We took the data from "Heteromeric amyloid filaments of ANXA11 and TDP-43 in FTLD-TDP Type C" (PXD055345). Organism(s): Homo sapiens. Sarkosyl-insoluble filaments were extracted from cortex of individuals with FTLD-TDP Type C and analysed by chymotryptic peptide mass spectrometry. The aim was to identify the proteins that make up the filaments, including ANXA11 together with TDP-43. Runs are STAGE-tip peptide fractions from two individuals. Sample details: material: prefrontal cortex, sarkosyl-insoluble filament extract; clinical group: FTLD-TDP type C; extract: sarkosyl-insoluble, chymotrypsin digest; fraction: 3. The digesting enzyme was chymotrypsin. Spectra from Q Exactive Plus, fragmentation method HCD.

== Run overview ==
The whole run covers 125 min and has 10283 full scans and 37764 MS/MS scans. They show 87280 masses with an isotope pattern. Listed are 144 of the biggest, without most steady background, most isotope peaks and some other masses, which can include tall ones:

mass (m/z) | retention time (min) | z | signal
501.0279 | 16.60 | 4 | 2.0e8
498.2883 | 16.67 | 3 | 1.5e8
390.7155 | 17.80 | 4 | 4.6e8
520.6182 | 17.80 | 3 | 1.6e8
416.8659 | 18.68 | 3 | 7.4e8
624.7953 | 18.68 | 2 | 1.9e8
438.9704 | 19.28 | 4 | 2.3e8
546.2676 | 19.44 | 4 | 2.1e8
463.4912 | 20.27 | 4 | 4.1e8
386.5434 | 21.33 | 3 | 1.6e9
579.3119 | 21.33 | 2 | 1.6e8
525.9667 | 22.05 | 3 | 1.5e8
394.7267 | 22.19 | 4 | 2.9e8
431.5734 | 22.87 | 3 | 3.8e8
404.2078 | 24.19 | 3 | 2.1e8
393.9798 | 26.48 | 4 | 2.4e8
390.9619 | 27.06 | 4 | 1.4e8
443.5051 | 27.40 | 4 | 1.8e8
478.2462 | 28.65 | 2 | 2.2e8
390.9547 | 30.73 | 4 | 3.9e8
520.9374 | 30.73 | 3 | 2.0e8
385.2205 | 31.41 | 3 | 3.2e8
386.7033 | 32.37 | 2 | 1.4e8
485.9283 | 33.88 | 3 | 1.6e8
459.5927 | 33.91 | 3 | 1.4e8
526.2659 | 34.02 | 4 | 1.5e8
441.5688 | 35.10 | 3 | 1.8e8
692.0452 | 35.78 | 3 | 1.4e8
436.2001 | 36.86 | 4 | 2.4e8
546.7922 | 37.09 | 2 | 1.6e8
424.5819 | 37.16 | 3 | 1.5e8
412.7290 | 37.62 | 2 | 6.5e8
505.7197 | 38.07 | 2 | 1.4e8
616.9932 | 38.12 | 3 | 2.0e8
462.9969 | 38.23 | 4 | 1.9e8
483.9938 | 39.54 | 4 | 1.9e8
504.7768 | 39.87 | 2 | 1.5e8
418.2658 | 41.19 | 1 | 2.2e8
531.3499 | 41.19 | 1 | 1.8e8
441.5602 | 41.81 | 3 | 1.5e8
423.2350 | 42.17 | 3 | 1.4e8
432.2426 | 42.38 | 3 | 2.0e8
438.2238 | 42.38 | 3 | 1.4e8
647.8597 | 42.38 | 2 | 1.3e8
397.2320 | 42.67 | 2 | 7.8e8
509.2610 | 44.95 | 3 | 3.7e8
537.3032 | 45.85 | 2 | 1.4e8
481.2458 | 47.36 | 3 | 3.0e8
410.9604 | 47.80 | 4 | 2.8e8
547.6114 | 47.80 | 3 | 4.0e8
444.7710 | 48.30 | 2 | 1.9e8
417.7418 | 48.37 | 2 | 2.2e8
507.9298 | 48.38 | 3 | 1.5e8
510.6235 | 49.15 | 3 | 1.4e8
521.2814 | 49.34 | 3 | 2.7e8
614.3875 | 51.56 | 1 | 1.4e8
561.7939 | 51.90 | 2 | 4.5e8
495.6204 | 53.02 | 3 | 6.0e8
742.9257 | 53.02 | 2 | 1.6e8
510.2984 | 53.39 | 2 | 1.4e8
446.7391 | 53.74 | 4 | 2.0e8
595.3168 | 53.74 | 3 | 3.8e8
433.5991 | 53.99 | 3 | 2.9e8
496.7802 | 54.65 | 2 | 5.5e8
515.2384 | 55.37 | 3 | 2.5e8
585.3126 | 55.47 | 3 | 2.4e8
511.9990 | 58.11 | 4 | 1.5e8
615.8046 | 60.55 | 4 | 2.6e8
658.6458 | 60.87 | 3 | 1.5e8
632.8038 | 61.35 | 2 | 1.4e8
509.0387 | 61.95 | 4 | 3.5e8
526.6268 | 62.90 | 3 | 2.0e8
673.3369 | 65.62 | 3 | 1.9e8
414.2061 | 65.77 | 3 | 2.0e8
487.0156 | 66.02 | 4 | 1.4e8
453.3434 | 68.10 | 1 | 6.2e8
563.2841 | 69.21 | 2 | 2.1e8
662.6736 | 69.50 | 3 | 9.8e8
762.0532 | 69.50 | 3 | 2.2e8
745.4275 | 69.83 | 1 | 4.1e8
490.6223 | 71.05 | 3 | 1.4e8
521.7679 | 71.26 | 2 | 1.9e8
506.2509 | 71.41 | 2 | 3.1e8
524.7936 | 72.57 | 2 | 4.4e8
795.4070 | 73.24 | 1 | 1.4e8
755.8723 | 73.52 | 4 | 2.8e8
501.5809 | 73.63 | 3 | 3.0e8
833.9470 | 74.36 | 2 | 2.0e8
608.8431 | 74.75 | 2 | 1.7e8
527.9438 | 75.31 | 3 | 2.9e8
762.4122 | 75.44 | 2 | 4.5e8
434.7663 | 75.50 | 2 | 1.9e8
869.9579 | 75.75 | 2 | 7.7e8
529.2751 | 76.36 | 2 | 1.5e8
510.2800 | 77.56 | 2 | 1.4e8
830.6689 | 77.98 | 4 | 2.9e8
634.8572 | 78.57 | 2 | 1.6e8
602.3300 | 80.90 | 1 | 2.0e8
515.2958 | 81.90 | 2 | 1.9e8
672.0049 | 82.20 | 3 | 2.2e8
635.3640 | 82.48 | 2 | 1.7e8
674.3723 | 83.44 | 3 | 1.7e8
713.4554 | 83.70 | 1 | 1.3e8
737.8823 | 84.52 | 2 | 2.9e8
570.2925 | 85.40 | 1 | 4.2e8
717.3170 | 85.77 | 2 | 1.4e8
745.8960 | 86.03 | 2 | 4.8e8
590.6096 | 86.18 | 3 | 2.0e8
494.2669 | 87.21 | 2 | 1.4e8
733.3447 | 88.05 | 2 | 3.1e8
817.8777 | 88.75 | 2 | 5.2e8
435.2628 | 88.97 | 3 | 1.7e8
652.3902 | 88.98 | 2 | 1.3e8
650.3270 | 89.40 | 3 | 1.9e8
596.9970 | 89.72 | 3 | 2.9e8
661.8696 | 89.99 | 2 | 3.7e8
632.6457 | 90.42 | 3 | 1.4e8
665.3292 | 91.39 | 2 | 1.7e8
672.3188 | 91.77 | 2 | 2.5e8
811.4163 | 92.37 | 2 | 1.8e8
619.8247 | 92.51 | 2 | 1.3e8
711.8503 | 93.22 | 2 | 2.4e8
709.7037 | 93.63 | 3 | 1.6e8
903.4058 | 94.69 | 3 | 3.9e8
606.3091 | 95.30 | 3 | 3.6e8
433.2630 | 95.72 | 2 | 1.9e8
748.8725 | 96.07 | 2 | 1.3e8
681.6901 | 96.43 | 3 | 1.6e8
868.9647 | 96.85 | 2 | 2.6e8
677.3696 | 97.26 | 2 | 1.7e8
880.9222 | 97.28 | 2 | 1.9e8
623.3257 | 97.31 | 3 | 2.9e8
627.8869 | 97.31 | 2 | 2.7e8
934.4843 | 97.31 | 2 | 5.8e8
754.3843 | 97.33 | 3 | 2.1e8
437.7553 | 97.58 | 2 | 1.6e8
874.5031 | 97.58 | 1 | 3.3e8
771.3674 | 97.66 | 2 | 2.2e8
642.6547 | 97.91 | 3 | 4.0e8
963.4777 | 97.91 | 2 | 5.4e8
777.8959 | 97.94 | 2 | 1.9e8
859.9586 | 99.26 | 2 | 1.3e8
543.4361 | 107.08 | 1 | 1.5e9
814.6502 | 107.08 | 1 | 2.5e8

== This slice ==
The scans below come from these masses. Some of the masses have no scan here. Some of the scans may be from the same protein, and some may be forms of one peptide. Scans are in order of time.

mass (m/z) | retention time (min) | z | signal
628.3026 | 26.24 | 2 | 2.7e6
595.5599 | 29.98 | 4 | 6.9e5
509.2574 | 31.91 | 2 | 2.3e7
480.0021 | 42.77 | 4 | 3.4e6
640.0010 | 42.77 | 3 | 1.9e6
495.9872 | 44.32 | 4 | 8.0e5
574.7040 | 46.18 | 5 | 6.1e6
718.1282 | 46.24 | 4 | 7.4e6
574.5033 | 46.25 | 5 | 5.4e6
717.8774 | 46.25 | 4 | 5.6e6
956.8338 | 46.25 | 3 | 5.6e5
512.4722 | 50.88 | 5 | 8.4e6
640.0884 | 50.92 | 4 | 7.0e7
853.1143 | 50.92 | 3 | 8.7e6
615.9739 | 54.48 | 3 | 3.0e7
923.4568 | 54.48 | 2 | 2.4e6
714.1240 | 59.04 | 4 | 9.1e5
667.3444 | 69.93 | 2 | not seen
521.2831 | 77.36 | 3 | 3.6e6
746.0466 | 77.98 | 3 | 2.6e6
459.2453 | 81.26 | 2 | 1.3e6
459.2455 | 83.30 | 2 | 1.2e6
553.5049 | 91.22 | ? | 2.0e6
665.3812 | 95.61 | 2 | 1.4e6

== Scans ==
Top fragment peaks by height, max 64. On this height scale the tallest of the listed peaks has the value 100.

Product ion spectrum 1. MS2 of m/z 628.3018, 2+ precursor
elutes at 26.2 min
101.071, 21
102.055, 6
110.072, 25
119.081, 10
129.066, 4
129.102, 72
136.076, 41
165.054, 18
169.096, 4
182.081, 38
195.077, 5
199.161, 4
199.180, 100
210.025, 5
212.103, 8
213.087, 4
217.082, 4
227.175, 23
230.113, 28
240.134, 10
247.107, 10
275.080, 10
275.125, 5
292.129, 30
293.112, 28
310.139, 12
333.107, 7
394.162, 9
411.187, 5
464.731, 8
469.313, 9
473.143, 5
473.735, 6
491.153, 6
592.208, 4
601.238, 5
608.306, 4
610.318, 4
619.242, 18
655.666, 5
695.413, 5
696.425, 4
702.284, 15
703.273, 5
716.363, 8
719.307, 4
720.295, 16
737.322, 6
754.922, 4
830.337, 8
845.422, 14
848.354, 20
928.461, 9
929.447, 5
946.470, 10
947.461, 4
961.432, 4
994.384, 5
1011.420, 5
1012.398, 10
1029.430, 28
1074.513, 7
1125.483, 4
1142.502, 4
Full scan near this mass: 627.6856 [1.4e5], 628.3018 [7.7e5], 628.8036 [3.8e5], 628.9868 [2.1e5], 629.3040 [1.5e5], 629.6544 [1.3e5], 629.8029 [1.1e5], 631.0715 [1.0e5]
Peptide: LIKNC[Carbamidomethyl]SETQY
Confidence in the match: 0.99
Fragment annotation: y_1 = 182.081, y_2 = 310.139, y_3 = 411.187, y_8 = 1029.430, y_9 = 1142.502, b_2 = 227.175, b_4 = 469.313, b_7 = 845.422, b_8 = 946.470, b_8++ = 473.735, b_9 = 1074.513, y_2-H2O = 292.129, y_2-NH3 = 293.112, y_3-NH3 = 394.162, y_8-H2O = 1011.420, y_8-NH3 = 1012.398, y_9-NH3 = 1125.483, b_8-H2O = 928.461, b_8-NH3 = 929.447, b_8-H2O++ = 464.731, a_2 = 199.180, internal-TQ-H2O = 212.103, internal-SE = 217.082, internal-TQ = 230.113, internal-NC[Carbamidomethyl] = 275.080, internal-NC[Carbamidomethyl]SE = 491.153, imm(Q) = 101.071, imm(E) = 102.055, imm(Y) = 136.076

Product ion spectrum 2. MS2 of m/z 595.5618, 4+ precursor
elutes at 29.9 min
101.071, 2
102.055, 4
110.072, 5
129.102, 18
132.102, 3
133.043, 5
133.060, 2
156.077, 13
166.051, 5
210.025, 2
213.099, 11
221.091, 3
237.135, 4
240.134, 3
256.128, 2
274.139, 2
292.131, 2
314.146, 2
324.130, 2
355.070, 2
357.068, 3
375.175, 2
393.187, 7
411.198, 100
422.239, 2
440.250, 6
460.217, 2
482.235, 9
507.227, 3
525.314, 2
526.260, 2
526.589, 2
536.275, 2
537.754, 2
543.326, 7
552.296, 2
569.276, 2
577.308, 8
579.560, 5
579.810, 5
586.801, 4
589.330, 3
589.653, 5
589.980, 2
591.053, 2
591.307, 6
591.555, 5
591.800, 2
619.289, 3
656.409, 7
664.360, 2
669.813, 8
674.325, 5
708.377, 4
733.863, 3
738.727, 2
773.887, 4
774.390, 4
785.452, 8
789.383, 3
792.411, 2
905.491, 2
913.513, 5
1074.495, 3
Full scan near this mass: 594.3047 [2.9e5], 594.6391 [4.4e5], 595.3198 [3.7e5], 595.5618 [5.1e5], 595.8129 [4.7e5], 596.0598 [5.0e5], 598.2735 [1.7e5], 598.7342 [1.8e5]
Peptide: RVISSIEQKTSADGNEKKIEM[Oxidation]
Confidence in the match: 0.99
Fragment annotation: y_1 = 166.051, y_4 = 536.275, y_5 = 664.360, y_11++ = 619.289, y_12++ = 669.813, y_13++ = 733.863, b_5 = 543.326, b_6 = 656.409, b_7 = 785.452, b_8 = 913.513, b_13++ = 708.377, b_20+++ = 738.727, y_14-NH3++ = 789.383, b_5-H2O = 525.314, p-CH4SO++++ = 579.560, p-H2O++++ = 591.053, p-NH3++++ = 591.307, imm(Q) = 101.071, imm(E) = 102.055, p-CH4SO++++ isotope = 579.810, p-NH3++++ isotope = 591.555, p-NH3++++ 2nd isotope = 591.800

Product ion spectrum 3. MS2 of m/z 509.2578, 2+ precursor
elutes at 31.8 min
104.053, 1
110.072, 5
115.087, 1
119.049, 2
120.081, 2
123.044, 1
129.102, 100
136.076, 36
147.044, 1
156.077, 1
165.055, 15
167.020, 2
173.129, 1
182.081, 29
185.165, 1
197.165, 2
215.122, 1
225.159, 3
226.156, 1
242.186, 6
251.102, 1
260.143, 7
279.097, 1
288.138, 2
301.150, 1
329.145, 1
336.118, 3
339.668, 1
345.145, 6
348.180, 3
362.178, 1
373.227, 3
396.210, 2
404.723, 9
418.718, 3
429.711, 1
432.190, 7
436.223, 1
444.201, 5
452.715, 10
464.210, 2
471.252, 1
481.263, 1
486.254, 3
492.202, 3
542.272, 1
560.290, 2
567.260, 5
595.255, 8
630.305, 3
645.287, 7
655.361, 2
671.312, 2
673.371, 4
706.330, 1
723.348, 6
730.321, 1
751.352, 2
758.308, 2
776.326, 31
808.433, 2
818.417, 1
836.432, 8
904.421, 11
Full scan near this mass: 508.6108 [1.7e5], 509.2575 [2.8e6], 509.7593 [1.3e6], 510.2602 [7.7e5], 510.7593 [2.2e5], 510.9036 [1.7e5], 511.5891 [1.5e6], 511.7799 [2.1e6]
Peptide: LKMKGDYY
Confidence in the match: 0.99
Fragment annotation: y_1 = 182.081, y_2 = 345.145, y_5 = 645.287, y_6 = 776.326, y_7 = 904.421, y_7++ = 452.715, b_2 = 242.186, b_3 = 373.227, b_6 = 673.371, b_7 = 836.432, b_7++ = 418.718, y_7-NH3++ = 444.201, b_2-NH3 = 225.159, b_6-H2O = 655.361, b_7-H2O = 818.417, a_7 = 808.433, internal-DY-CO = 251.102, internal-KM = 260.143, internal-DY = 279.097, internal-KGD = 301.150, internal-GDY = 336.118, internal-MKGD = 432.190, internal-KGDY = 464.210, imm(M) = 104.053, imm(Y) = 136.076

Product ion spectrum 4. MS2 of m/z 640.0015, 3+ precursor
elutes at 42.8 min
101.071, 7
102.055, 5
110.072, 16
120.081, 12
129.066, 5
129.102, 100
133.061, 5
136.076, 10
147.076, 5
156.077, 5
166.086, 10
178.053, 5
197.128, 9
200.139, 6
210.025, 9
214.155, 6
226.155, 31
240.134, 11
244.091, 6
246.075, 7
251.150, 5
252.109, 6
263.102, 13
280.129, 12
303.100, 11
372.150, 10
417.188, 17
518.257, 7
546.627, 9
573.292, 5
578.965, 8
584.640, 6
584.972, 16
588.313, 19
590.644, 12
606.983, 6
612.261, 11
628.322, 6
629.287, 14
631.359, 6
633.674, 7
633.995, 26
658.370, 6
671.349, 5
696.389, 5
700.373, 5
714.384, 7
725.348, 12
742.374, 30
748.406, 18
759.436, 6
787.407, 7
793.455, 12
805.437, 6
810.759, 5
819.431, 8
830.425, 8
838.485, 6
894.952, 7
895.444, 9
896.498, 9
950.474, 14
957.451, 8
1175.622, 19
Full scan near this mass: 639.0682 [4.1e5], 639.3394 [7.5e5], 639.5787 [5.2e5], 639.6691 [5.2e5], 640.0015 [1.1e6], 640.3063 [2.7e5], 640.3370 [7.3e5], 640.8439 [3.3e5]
Peptide: KENEQIPKYEKIHNF via the M+1 peak
Confidence in the match: 0.99
Fragment annotation: y_1 = 166.086, y_2 = 280.129, y_3 = 417.188, y_5 = 658.370, y_6 = 787.407, y_7 = 950.474, y_9 = 1175.622, y_9++ = 588.313, y_13++ = 830.425, y_14++ = 894.952, b_5 = 629.287, b_6 = 742.374, b_13++ = 819.431, y_2-NH3 = 263.102, y_11-NH3++ = 700.373, b_2-H2O = 240.134, b_5-NH3 = 612.261, b_6-NH3 = 725.348, p-NH3+++ = 633.995, internal-PK = 226.155, internal-EN = 244.091, internal-IH = 251.150, internal-HN = 252.109, internal-NEQ = 372.150, internal-PKYE = 518.257, internal-PKYEKI = 759.436, imm(Q) = 101.071, imm(E) = 102.055, imm(H) = 110.072, imm(F) = 120.081, imm(Y) = 136.076

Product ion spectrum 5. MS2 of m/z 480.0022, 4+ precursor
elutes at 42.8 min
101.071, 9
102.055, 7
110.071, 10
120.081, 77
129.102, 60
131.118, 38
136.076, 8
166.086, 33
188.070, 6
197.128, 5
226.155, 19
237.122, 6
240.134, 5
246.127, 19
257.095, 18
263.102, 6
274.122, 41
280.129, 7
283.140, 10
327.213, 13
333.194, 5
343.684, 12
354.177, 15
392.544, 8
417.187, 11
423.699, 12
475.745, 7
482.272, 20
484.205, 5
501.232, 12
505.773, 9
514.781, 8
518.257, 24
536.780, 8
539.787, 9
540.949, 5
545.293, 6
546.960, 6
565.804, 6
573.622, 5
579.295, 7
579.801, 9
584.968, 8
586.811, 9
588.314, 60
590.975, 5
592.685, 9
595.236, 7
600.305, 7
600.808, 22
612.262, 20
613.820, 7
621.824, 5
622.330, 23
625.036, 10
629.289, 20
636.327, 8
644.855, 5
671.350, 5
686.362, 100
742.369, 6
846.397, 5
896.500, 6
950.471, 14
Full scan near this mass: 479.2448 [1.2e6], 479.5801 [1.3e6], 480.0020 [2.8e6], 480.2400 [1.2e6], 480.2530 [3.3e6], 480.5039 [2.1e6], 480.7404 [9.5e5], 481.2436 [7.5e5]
Peptide: KENEQIPKYEKIHNF
Confidence in the match: 0.99
Fragment annotation: y_1 = 166.086, y_2 = 280.129, y_3 = 417.187, y_7 = 950.471, y_7++ = 475.745, y_8++ = 539.787, y_9++ = 588.314, y_9+++ = 392.544, y_10++ = 644.855, b_4 = 501.232, b_5 = 629.289, b_6 = 742.369, y_2-NH3 = 263.102, y_9-NH3++ = 579.801, b_2-H2O = 240.134, b_3-H2O = 354.177, b_4-NH3 = 484.205, b_5-NH3 = 612.262, internal-PKYE = 518.257, imm(Q) = 101.071, imm(E) = 102.055, imm(H) = 110.071, imm(F) = 120.081, imm(Y) = 136.076

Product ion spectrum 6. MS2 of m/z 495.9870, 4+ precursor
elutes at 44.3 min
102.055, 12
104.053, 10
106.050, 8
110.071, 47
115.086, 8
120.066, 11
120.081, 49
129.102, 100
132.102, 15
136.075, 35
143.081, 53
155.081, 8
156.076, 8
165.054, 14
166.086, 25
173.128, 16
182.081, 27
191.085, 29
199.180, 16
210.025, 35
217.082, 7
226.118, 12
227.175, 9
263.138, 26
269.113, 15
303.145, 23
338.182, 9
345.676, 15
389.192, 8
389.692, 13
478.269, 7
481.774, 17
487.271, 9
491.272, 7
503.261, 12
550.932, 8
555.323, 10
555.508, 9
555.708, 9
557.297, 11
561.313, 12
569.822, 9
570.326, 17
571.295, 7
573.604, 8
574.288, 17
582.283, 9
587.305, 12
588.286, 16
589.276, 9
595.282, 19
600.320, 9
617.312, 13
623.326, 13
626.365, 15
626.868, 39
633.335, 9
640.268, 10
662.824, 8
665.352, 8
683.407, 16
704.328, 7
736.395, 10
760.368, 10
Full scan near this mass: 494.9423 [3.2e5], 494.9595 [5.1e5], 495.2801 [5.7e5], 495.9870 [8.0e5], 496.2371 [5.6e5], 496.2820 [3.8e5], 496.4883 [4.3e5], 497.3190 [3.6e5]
Peptide: SMDKDC[Carbamidomethyl]LRTGDKATVHF
Confidence in the match: 0.90
Fragment annotation: y_1 = 166.086, y_2 = 303.145, y_4 = 503.261, y_5 = 574.288, y_13++ = 760.368, y_15+++ = 588.286, b_11++ = 640.268, b_12++ = 704.328, y_10-H2O++ = 557.297, a_2 = 191.085, internal-TVH = 338.182, imm(M) = 104.053, imm(H) = 110.071, imm(F) = 120.081

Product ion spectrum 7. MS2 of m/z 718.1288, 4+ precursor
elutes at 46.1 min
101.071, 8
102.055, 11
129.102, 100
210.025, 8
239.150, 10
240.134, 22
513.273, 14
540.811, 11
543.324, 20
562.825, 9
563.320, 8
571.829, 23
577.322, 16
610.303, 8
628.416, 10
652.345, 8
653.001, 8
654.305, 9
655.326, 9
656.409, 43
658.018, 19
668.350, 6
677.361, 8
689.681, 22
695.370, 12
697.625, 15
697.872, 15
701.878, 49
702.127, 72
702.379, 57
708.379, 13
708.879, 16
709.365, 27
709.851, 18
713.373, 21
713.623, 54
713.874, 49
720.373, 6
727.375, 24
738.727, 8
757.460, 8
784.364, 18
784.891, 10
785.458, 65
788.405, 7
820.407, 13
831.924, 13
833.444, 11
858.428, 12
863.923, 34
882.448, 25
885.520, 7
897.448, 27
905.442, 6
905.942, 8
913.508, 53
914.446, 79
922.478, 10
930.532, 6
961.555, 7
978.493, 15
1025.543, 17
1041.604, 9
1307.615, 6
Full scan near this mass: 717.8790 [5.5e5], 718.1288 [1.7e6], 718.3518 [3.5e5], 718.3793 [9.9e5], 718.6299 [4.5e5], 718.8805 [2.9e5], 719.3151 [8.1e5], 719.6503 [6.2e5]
Peptide: RVISSIEQKTSADGNEKKIEM[Oxidation]VRAY via the M+1 peak
Confidence in the match: 0.99
Fragment annotation: y_5 = 655.326, y_6 = 784.364, y_7 = 897.448, y_8 = 1025.543, y_8++ = 513.273, y_9++ = 577.322, y_12++ = 727.375, y_13++ = 784.891, y_14++ = 820.407, y_15++ = 863.923, y_16++ = 914.446, y_17++ = 978.493, b_5 = 543.324, b_6 = 656.409, b_7 = 785.458, b_8 = 913.508, b_9 = 1041.604, b_10++ = 571.829, b_13++ = 708.379, b_16++ = 858.428, b_17++ = 922.478, b_18+++ = 658.018, b_20+++ = 738.727, y_14-CH4SO++ = 788.405, y_15-CH4SO++ = 831.924, y_16-CH4SO++ = 882.448, y_16-H2O++ = 905.442, y_16-NH3++ = 905.942, b_2-NH3 = 239.150, b_10-H2O++ = 562.825, b_10-NH3++ = 563.320, a_6 = 628.416, a_7 = 757.460, p-CH4SO++++ = 701.878, p-H2O++++ = 713.373, p-NH3++++ = 713.623, imm(Q) = 101.071, imm(E) = 102.055, p-CH4SO++++ isotope = 702.127, p-CH4SO++++ 2nd isotope = 702.379, b_13++ isotope = 708.879, p-NH3++++ isotope = 713.874

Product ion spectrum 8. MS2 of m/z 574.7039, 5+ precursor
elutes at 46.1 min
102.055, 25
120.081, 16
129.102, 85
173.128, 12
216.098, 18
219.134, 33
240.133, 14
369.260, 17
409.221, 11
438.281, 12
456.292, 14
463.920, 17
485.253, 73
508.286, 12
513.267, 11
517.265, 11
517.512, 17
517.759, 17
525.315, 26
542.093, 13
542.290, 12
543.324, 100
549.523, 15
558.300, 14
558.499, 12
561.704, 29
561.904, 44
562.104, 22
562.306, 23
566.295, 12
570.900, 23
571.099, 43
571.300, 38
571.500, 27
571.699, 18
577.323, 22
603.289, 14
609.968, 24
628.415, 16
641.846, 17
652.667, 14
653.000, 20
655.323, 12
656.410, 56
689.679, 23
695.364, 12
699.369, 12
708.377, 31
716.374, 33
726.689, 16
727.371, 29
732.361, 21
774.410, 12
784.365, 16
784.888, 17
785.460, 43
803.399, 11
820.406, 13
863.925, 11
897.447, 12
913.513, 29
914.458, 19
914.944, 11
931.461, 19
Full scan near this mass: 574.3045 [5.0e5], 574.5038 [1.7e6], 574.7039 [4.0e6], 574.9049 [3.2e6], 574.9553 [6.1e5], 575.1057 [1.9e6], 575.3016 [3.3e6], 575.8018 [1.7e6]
Peptide: RVISSIEQKTSADGNEKKIEM[Oxidation]VRAY via the M+1 peak
Confidence in the match: 0.99
Fragment annotation: y_3 = 409.221, y_4 = 508.286, y_5 = 655.323, y_6 = 784.365, y_7 = 897.447, y_9++ = 577.323, y_10++ = 641.846, y_12++ = 727.371, y_12+++ = 485.253, y_13++ = 784.888, y_14++ = 820.406, y_15++ = 863.925, y_16++ = 914.458, y_16+++ = 609.968, y_17+++ = 652.667, b_3 = 369.260, b_4 = 456.292, b_5 = 543.324, b_6 = 656.410, b_7 = 785.460, b_8 = 913.513, b_13++ = 708.377, b_2-NH3++ = 120.081, b_4-H2O = 438.281, b_5-H2O = 525.315, b_13-H2O++ = 699.369, a_6 = 628.415, p-CH4SO^5 = 561.704, p-H2O^5 = 570.900, p-NH3^5 = 571.099, imm(E) = 102.055, p-CH4SO^5 isotope = 561.904, p-CH4SO^5 2nd isotope = 562.104, p-CH4SO^5 3rd isotope = 562.306, p-NH3^5 isotope = 571.300, p-NH3^5 2nd isotope = 571.500, p-NH3^5 3rd isotope = 571.699, y_17+++ isotope = 653.000

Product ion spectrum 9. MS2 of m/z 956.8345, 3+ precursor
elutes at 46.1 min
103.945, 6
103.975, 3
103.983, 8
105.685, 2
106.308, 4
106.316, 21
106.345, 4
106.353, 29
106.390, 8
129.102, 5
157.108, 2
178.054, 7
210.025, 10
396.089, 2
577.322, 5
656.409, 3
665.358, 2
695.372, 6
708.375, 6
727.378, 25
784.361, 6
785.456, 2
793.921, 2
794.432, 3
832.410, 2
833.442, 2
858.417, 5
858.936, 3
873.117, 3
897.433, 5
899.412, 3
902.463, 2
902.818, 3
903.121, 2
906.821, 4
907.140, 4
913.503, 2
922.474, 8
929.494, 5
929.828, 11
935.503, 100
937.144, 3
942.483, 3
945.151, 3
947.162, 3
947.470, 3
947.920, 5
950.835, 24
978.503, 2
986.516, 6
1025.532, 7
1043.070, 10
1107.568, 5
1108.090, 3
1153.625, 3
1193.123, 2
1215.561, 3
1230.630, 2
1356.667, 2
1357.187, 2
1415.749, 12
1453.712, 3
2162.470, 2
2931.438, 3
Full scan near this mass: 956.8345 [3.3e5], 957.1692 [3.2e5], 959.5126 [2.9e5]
Relative to scan 2, the neutral mass is about 489.26 Da heavier. Shared peaks include scan 2's b_6, b_7, b_8 and b_13++. Moved by the same mass, divided by the ion's charge: scan 2's y_4 to 1025.532 (y_8 here), y_5 to 1153.625 (y_9 here), y_13++ to 978.503 (y_17++ here).
Peptide: RVISSIEQKTSADGNEKKIEM[Oxidation]VRAY
Confidence in the match: 0.90
Fragment annotation: y_6 = 784.361, y_7 = 897.433, y_8 = 1025.532, y_9 = 1153.625, y_9++ = 577.322, y_12 = 1453.712, y_12++ = 727.378, y_17++ = 978.503, y_24++ = 1356.667, b_6 = 656.409, b_7 = 785.456, b_8 = 913.503, b_13 = 1415.749, b_13++ = 708.375, b_15++ = 793.921, b_16++ = 858.417, b_17++ = 922.474, b_18++ = 986.516, b_19++ = 1043.070, b_20++ = 1107.568, b_22++ = 1230.630, y_7-CH4SO = 833.442, y_12-CH4SO++ = 695.372, p-H2O+++ = 950.835

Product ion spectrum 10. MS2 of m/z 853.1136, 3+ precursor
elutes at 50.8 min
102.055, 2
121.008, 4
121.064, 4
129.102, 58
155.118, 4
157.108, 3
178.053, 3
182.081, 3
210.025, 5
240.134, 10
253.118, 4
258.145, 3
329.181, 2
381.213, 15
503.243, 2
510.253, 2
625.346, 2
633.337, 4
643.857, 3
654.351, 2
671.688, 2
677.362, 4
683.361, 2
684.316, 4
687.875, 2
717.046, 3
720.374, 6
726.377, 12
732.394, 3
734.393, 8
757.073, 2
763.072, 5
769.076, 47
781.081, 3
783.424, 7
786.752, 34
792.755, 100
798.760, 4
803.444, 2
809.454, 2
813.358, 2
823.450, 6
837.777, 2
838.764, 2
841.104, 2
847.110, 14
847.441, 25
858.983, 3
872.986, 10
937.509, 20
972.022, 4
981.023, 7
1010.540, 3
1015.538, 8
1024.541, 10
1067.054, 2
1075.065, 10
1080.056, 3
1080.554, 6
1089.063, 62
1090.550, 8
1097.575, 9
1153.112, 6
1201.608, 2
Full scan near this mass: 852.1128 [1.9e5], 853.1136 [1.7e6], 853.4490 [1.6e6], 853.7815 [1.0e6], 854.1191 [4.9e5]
Peptide: RYLAEVATGEKRATVVESSEKAY
Confidence in the match: 0.99
Fragment annotation: y_1 = 182.081, y_2 = 253.118, y_3 = 381.213, y_4 = 510.253, y_6 = 684.316, y_7 = 813.358, y_13++ = 734.393, b_5 = 633.337, b_6 = 732.394, b_7 = 803.444, b_10 = 1090.550, b_12++ = 687.875, b_15++ = 823.450, b_16++ = 872.986, b_17++ = 937.509, b_18++ = 981.023, b_19++ = 1024.541, b_20++ = 1089.063, b_21++ = 1153.112, b_11-NH3 = 1201.608, b_18-H2O++ = 972.022, b_19-H2O++ = 1015.538, b_20-H2O++ = 1080.056, b_20-NH3++ = 1080.554, p-H2O+++ = 847.110, p-NH3+++ = 847.441, internal-EKA = 329.181, imm(E) = 102.055

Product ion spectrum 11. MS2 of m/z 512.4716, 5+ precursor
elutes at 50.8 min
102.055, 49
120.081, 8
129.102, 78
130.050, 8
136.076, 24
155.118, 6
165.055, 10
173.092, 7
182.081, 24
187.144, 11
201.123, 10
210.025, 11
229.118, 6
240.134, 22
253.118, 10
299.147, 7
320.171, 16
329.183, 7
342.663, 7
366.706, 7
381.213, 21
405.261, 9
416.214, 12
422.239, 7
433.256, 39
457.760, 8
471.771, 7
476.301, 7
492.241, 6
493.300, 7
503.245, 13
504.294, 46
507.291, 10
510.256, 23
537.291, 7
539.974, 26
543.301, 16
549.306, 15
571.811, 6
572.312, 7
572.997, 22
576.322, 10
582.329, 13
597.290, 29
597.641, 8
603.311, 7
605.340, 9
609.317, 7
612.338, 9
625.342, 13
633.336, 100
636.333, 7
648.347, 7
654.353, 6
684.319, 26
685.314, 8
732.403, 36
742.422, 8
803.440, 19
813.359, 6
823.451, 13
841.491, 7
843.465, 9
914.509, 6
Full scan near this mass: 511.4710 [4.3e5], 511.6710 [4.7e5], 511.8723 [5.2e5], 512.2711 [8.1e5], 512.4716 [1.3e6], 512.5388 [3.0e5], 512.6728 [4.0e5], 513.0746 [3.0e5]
Peptide: RYLAEVATGEKRATVVESSEKAY via the M+1 peak
Confidence in the match: 0.99
Fragment annotation: y_1 = 182.081, y_2 = 253.118, y_3 = 381.213, y_4 = 510.256, y_5 = 597.290, y_5++ = 299.147, y_6 = 684.319, y_6++ = 342.663, y_7 = 813.359, y_17+++ = 609.317, b_2 = 320.171, b_3 = 433.256, b_4 = 504.294, b_5 = 633.336, b_6 = 732.403, b_6++ = 366.706, b_7 = 803.440, b_15++ = 823.451, b_15+++ = 549.306, b_16+++ = 582.329, b_17+++ = 625.342, b_18+++ = 654.353, y_4-H2O = 492.241, a_3 = 405.261, a_4 = 476.301, a_5 = 605.340, internal-AT = 173.092, internal-TV = 201.123, internal-EV = 229.118, internal-EKA = 329.183, internal-TGEK = 416.214, imm(E) = 102.055, imm(Y) = 136.076

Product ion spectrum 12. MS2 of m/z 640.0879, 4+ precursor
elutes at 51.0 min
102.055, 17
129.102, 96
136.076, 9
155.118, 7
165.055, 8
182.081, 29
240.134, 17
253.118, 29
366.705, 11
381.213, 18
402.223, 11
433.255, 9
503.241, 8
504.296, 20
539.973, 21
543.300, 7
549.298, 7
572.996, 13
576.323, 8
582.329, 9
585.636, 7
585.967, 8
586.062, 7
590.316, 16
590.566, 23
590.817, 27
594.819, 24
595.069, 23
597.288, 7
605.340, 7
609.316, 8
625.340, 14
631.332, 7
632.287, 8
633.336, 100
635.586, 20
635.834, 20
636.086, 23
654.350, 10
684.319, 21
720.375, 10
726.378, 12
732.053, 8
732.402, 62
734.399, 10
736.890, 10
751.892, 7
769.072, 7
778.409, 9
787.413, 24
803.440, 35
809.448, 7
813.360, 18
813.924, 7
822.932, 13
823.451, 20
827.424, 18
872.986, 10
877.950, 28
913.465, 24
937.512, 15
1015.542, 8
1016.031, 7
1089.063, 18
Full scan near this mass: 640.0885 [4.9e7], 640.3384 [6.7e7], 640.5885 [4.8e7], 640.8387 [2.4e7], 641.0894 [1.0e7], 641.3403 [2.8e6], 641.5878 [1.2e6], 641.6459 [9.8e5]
Same neutral mass as scan 10, at another charge and at about the same time. The peaks in common include that scan's b_17++, b_20++, y_1, y_2, y_3, y_6, y_7 and y_13++.
Peptide: RYLAEVATGEKRATVVESSEKAY
Confidence in the match: 0.99
Fragment annotation: y_1 = 182.081, y_2 = 253.118, y_3 = 381.213, y_5 = 597.288, y_6 = 684.319, y_7 = 813.360, y_13++ = 734.399, y_15++ = 827.424, y_16++ = 877.950, y_16+++ = 585.636, y_17++ = 913.465, y_17+++ = 609.316, b_3 = 433.255, b_4 = 504.296, b_5 = 633.336, b_6 = 732.402, b_6++ = 366.705, b_7 = 803.440, b_7++ = 402.223, b_15++ = 823.451, b_15+++ = 549.298, b_16++ = 872.986, b_16+++ = 582.329, b_17++ = 937.512, b_17+++ = 625.340, b_18+++ = 654.350, b_20++ = 1089.063, b_20+++ = 726.378, b_21+++ = 769.072, b_19-H2O++ = 1015.542, b_19-NH3++ = 1016.031, a_5 = 605.340, p-H2O++++ = 635.586, p-NH3++++ = 635.834, imm(E) = 102.055, imm(Y) = 136.076, y_16+++ isotope = 585.967, p-NH3++++ isotope = 636.086

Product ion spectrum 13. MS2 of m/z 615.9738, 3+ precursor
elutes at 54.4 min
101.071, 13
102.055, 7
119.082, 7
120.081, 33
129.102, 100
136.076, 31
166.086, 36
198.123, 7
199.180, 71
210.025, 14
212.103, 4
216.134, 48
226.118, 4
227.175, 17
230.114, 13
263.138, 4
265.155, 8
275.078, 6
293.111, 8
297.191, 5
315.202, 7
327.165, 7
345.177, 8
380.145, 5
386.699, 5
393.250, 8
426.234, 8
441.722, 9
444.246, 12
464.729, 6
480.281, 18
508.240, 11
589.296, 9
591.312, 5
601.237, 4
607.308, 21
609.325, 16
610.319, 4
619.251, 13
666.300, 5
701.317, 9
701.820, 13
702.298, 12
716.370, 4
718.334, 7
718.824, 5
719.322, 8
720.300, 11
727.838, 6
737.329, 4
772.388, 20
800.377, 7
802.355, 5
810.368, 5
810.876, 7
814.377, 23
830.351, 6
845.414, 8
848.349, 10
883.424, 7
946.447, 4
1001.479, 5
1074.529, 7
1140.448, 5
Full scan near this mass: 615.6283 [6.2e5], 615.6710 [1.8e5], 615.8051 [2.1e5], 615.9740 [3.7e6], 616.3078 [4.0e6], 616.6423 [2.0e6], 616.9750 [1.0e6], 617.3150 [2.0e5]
Compared with scan 1, the neutral mass is about 590.31 Da heavier. Recurring here: scan 1's b_2, b_7 and b_9. Shifted by that mass: that scan's y_1 to 772.388 (y_6 here).
Peptide: LIKNC[Carbamidomethyl]SETQYESKVF
Confidence in the match: 0.99
Fragment annotation: y_1 = 166.086, y_2 = 265.155, y_3 = 393.250, y_4 = 480.281, y_5 = 609.325, y_6 = 772.388, y_6++ = 386.699, y_13++ = 810.368, b_2 = 227.175, b_6 = 716.370, b_7 = 845.414, b_9 = 1074.529, y_5-H2O = 591.312, y_7-NH3 = 883.424, y_7-H2O++ = 441.722, y_12-H2O++ = 737.329, b_8-H2O++ = 464.729, b_12-H2O++ = 718.334, b_12-NH3++ = 718.824, a_2 = 199.180, internal-SK-H2O = 198.123, internal-TQ-H2O = 212.103, internal-SK = 216.134, internal-TQ = 230.114, internal-YE = 293.111, internal-SKV-H2O = 297.191, internal-SKV = 315.202, internal-ESK-H2O = 327.165, internal-ESK = 345.177, internal-YES = 380.145, internal-ESKV = 444.246, internal-YESK = 508.240, imm(Q) = 101.071, imm(E) = 102.055, imm(F) = 120.081, imm(Y) = 136.076, b_12-NH3++ isotope = 719.322, y_13++ isotope = 810.876

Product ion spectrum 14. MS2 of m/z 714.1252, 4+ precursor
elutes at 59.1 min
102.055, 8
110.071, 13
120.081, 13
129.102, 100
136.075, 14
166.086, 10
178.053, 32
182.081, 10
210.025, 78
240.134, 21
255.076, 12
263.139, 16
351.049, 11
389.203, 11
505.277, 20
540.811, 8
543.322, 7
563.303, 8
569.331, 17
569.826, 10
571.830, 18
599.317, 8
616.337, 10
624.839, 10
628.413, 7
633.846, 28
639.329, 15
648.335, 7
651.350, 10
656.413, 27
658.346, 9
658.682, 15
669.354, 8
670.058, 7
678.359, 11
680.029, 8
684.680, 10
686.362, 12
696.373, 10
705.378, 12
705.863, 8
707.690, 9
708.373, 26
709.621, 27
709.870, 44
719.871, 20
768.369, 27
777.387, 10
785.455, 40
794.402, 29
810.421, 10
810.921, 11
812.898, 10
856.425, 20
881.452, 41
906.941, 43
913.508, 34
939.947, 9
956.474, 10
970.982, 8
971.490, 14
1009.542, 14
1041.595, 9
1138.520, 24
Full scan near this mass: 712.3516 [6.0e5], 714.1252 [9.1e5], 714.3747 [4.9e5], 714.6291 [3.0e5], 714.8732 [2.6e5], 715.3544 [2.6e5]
Compared with scan 9, the neutral mass is about 15.01 Da lighter. The peaks in common include scan 9's b_6, b_7, b_8 and b_13++. Shifted by that mass, divided by the ion's charge: that scan's y_12++ to 719.871, y_17++ to 970.982.
Peptide: RVISSIEQKTSADGN[Deamidated]EKKIEMVRAY
Confidence in the match: 0.98
Fragment annotation: y_1 = 182.081, y_5 = 639.329, y_6 = 768.369, y_7 = 881.452, y_8 = 1009.542, y_8++ = 505.277, y_9++ = 569.331, y_10++ = 633.846, y_12++ = 719.871, y_13++ = 777.387, y_14++ = 812.898, y_15++ = 856.425, y_16++ = 906.941, y_17++ = 970.982, b_5 = 543.322, b_6 = 656.413, b_7 = 785.455, b_8 = 913.508, b_9 = 1041.595, b_10++ = 571.830, b_13++ = 708.373, b_15++ = 794.402, b_18+++ = 658.346, y_10-H2O++ = 624.839, b_2-NH3++ = 120.081, a_6 = 628.413, p-H2O++++ = 709.621, p-NH3++++ = 709.870, imm(E) = 102.055, imm(Y) = 136.075, b_18+++ isotope = 658.682, y_17++ isotope = 971.490

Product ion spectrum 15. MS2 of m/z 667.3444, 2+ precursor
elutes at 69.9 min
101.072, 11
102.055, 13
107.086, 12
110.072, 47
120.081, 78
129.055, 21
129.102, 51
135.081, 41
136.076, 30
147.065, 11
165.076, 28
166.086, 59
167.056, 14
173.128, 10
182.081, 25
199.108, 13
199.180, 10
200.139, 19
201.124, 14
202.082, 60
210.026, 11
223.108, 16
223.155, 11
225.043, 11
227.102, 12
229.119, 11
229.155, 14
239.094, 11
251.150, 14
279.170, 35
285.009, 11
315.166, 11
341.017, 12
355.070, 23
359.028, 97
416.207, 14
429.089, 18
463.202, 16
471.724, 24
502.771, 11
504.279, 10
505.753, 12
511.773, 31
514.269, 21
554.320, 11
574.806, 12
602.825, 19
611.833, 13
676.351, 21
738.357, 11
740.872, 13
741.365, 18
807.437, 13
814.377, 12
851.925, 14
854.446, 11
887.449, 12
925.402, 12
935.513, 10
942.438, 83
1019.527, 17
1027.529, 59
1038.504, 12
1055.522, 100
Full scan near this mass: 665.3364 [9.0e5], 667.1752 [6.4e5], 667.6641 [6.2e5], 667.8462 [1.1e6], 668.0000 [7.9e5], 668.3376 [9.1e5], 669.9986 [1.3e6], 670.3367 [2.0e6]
Peptide: SNINNRDQIIF
Confidence in the match: 0.99
Fragment annotation: y_1 = 166.086, y_2 = 279.170, y_8 = 1019.527, b_2 = 202.082, b_3 = 315.166, b_7 = 814.377, b_8 = 942.438, b_8++ = 471.724, b_9 = 1055.522, b_9-NH3 = 1038.504, a_9 = 1027.529, imm(Q) = 101.072, imm(F) = 120.081

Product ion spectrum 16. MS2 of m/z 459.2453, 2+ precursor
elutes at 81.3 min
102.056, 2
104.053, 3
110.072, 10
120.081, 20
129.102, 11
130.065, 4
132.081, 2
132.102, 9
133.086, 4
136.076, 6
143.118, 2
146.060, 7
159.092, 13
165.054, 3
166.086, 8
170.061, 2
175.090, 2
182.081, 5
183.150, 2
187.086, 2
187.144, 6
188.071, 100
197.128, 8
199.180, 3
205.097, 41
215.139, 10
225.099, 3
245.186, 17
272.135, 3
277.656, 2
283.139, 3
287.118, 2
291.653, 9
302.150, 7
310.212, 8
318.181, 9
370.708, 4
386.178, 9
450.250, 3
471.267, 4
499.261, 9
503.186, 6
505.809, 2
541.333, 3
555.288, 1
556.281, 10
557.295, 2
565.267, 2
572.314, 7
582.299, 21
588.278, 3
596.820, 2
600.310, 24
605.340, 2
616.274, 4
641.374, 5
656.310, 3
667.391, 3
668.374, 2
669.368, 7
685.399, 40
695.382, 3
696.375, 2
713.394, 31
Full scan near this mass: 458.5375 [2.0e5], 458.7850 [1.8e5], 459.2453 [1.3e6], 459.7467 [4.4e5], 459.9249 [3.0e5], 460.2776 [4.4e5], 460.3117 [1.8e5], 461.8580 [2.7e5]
Peptide: RDNLTLW
Confidence in the match: 0.95
Fragment annotation: y_1 = 205.097, y_2 = 318.181, b_2 = 272.135, b_3 = 386.178, b_4 = 499.261, b_5 = 600.310, b_6 = 713.394, y_1-H2O = 187.086, b_5-H2O = 582.299, b_5-H2O++ = 291.653, b_6-H2O = 695.382, a_4 = 471.267, a_5 = 572.314, a_6 = 685.399, imm(W) = 159.092

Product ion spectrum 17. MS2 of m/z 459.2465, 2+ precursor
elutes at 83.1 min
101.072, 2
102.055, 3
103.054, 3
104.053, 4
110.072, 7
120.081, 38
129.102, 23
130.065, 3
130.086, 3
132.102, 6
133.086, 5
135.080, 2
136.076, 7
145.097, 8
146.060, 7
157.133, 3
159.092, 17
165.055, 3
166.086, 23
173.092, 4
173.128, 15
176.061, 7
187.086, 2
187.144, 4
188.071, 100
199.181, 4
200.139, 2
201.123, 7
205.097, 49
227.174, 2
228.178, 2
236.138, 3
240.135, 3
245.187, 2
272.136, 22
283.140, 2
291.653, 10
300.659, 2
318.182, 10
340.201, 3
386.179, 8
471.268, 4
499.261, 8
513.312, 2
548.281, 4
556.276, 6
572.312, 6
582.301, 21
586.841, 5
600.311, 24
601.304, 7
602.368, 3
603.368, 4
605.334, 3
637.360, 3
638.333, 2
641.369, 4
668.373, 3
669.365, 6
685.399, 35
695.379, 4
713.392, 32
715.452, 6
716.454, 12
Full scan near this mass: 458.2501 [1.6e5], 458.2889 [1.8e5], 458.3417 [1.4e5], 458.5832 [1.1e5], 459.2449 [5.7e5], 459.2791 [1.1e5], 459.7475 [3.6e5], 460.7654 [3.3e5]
The same precursor as scan 16, but 2 min later. Recurring here: scan 16's b_2, b_3, b_4, b_5, b_6, y_1 and y_2.
Peptide: RDNLTLW
Confidence in the match: 0.90
Fragment annotation: y_1 = 205.097, y_2 = 318.182, b_2 = 272.136, b_3 = 386.179, b_4 = 499.261, b_5 = 600.311, b_5++ = 300.659, b_6 = 713.392, y_1-H2O = 187.086, b_5-H2O = 582.301, b_5-H2O++ = 291.653, b_6-H2O = 695.379, a_4 = 471.268, a_5 = 572.312, a_6 = 685.399, imm(W) = 159.092

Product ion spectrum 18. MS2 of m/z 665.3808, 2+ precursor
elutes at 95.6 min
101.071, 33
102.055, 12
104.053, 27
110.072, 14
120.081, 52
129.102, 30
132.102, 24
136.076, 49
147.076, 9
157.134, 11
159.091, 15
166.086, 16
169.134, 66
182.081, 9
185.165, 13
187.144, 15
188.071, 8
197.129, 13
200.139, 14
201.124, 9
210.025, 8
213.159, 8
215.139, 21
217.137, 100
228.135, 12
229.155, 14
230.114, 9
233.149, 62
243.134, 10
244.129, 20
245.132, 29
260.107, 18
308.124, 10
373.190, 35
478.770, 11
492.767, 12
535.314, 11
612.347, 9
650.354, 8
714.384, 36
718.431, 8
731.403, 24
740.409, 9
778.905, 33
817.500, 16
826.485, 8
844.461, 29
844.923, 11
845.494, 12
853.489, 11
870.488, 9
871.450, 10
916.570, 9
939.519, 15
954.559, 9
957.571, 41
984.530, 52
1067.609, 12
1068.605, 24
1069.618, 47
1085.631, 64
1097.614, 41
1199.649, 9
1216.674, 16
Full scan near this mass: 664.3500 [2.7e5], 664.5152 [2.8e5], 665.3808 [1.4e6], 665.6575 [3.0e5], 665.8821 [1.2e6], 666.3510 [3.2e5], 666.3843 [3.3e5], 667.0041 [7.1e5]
Peptide: IMQLLRDNLTL
Confidence in the match: 0.99
Fragment annotation: y_1 = 132.102, y_2 = 233.149, y_6 = 731.403, y_8 = 957.571, y_9 = 1085.631, y_10 = 1216.674, b_2 = 245.132, b_3 = 373.190, b_7 = 870.488, b_8 = 984.530, b_8++ = 492.767, b_9 = 1097.614, y_2-H2O = 215.139, y_6-NH3 = 714.384, y_7-H2O = 826.485, y_9-NH3 = 1068.605, y_10-NH3 = 1199.649, a_2 = 217.137, a_9 = 1069.618, internal-NL-CO = 200.139, internal-NL = 228.135, internal-MQ = 260.107, imm(Q) = 101.071, imm(M) = 104.053

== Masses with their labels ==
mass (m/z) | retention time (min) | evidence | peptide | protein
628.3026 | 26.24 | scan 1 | LIKNC[Carbamidomethyl]SETQY | YWHAG
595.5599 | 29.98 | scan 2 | RVISSIEQKTSADGNEKKIEM[Oxidation] | YWHAG
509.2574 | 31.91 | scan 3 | LKMKGDYY | YWHAG (or a close relative)
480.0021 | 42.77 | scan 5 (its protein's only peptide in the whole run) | KENEQIPKYEKIHNF | CHN1 (rests on one peptide)
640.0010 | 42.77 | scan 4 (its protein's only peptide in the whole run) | KENEQIPKYEKIHNF via the M+1 peak | CHN1 (rests on one peptide)
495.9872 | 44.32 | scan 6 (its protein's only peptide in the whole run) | SMDKDC[Carbamidomethyl]LRTGDKATVHF | GTPBP1 (rests on one peptide)
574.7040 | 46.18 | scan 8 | RVISSIEQKTSADGNEKKIEM[Oxidation]VRAY via the M+1 peak | YWHAG
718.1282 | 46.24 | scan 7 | RVISSIEQKTSADGNEKKIEM[Oxidation]VRAY via the M+1 peak | YWHAG
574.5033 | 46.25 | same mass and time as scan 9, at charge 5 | RVISSIEQKTSADGNEKKIEM[Oxidation]VRAY | YWHAG
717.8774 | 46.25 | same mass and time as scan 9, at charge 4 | RVISSIEQKTSADGNEKKIEM[Oxidation]VRAY | YWHAG
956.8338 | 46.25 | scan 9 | RVISSIEQKTSADGNEKKIEM[Oxidation]VRAY | YWHAG
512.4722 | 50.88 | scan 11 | RYLAEVATGEKRATVVESSEKAY via the M+1 peak | YWHAG
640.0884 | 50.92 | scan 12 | RYLAEVATGEKRATVVESSEKAY | YWHAG
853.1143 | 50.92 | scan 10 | RYLAEVATGEKRATVVESSEKAY | YWHAG
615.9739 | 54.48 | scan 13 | LIKNC[Carbamidomethyl]SETQYESKVF | YWHAG
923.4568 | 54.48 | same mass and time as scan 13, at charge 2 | LIKNC[Carbamidomethyl]SETQYESKVF | YWHAG
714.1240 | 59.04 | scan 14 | RVISSIEQKTSADGN[Deamidated]EKKIEMVRAY | YWHAG
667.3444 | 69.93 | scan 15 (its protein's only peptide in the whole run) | SNINNRDQIIF | BRAF (rests on one peptide)
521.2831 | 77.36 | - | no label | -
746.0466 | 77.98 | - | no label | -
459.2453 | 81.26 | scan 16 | RDNLTLW | YWHAG (or a close relative)
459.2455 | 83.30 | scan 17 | RDNLTLW | YWHAG (or a close relative)
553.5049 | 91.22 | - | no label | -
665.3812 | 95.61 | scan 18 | IMQLLRDNLTL | YWHAG (or a close relative)

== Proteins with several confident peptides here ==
- Scans 1, 2, 3, 7, 8, 9, 10, 11, 12, 13, 14, 16, 17 and 18: 8 peptides of 14-3-3 protein gamma (YWHAG, P61981). These scans cover residues 61-85, 108-122, 124-154 and 222-233 of its 247 residues. 3 of the peptides could also come from a close relative.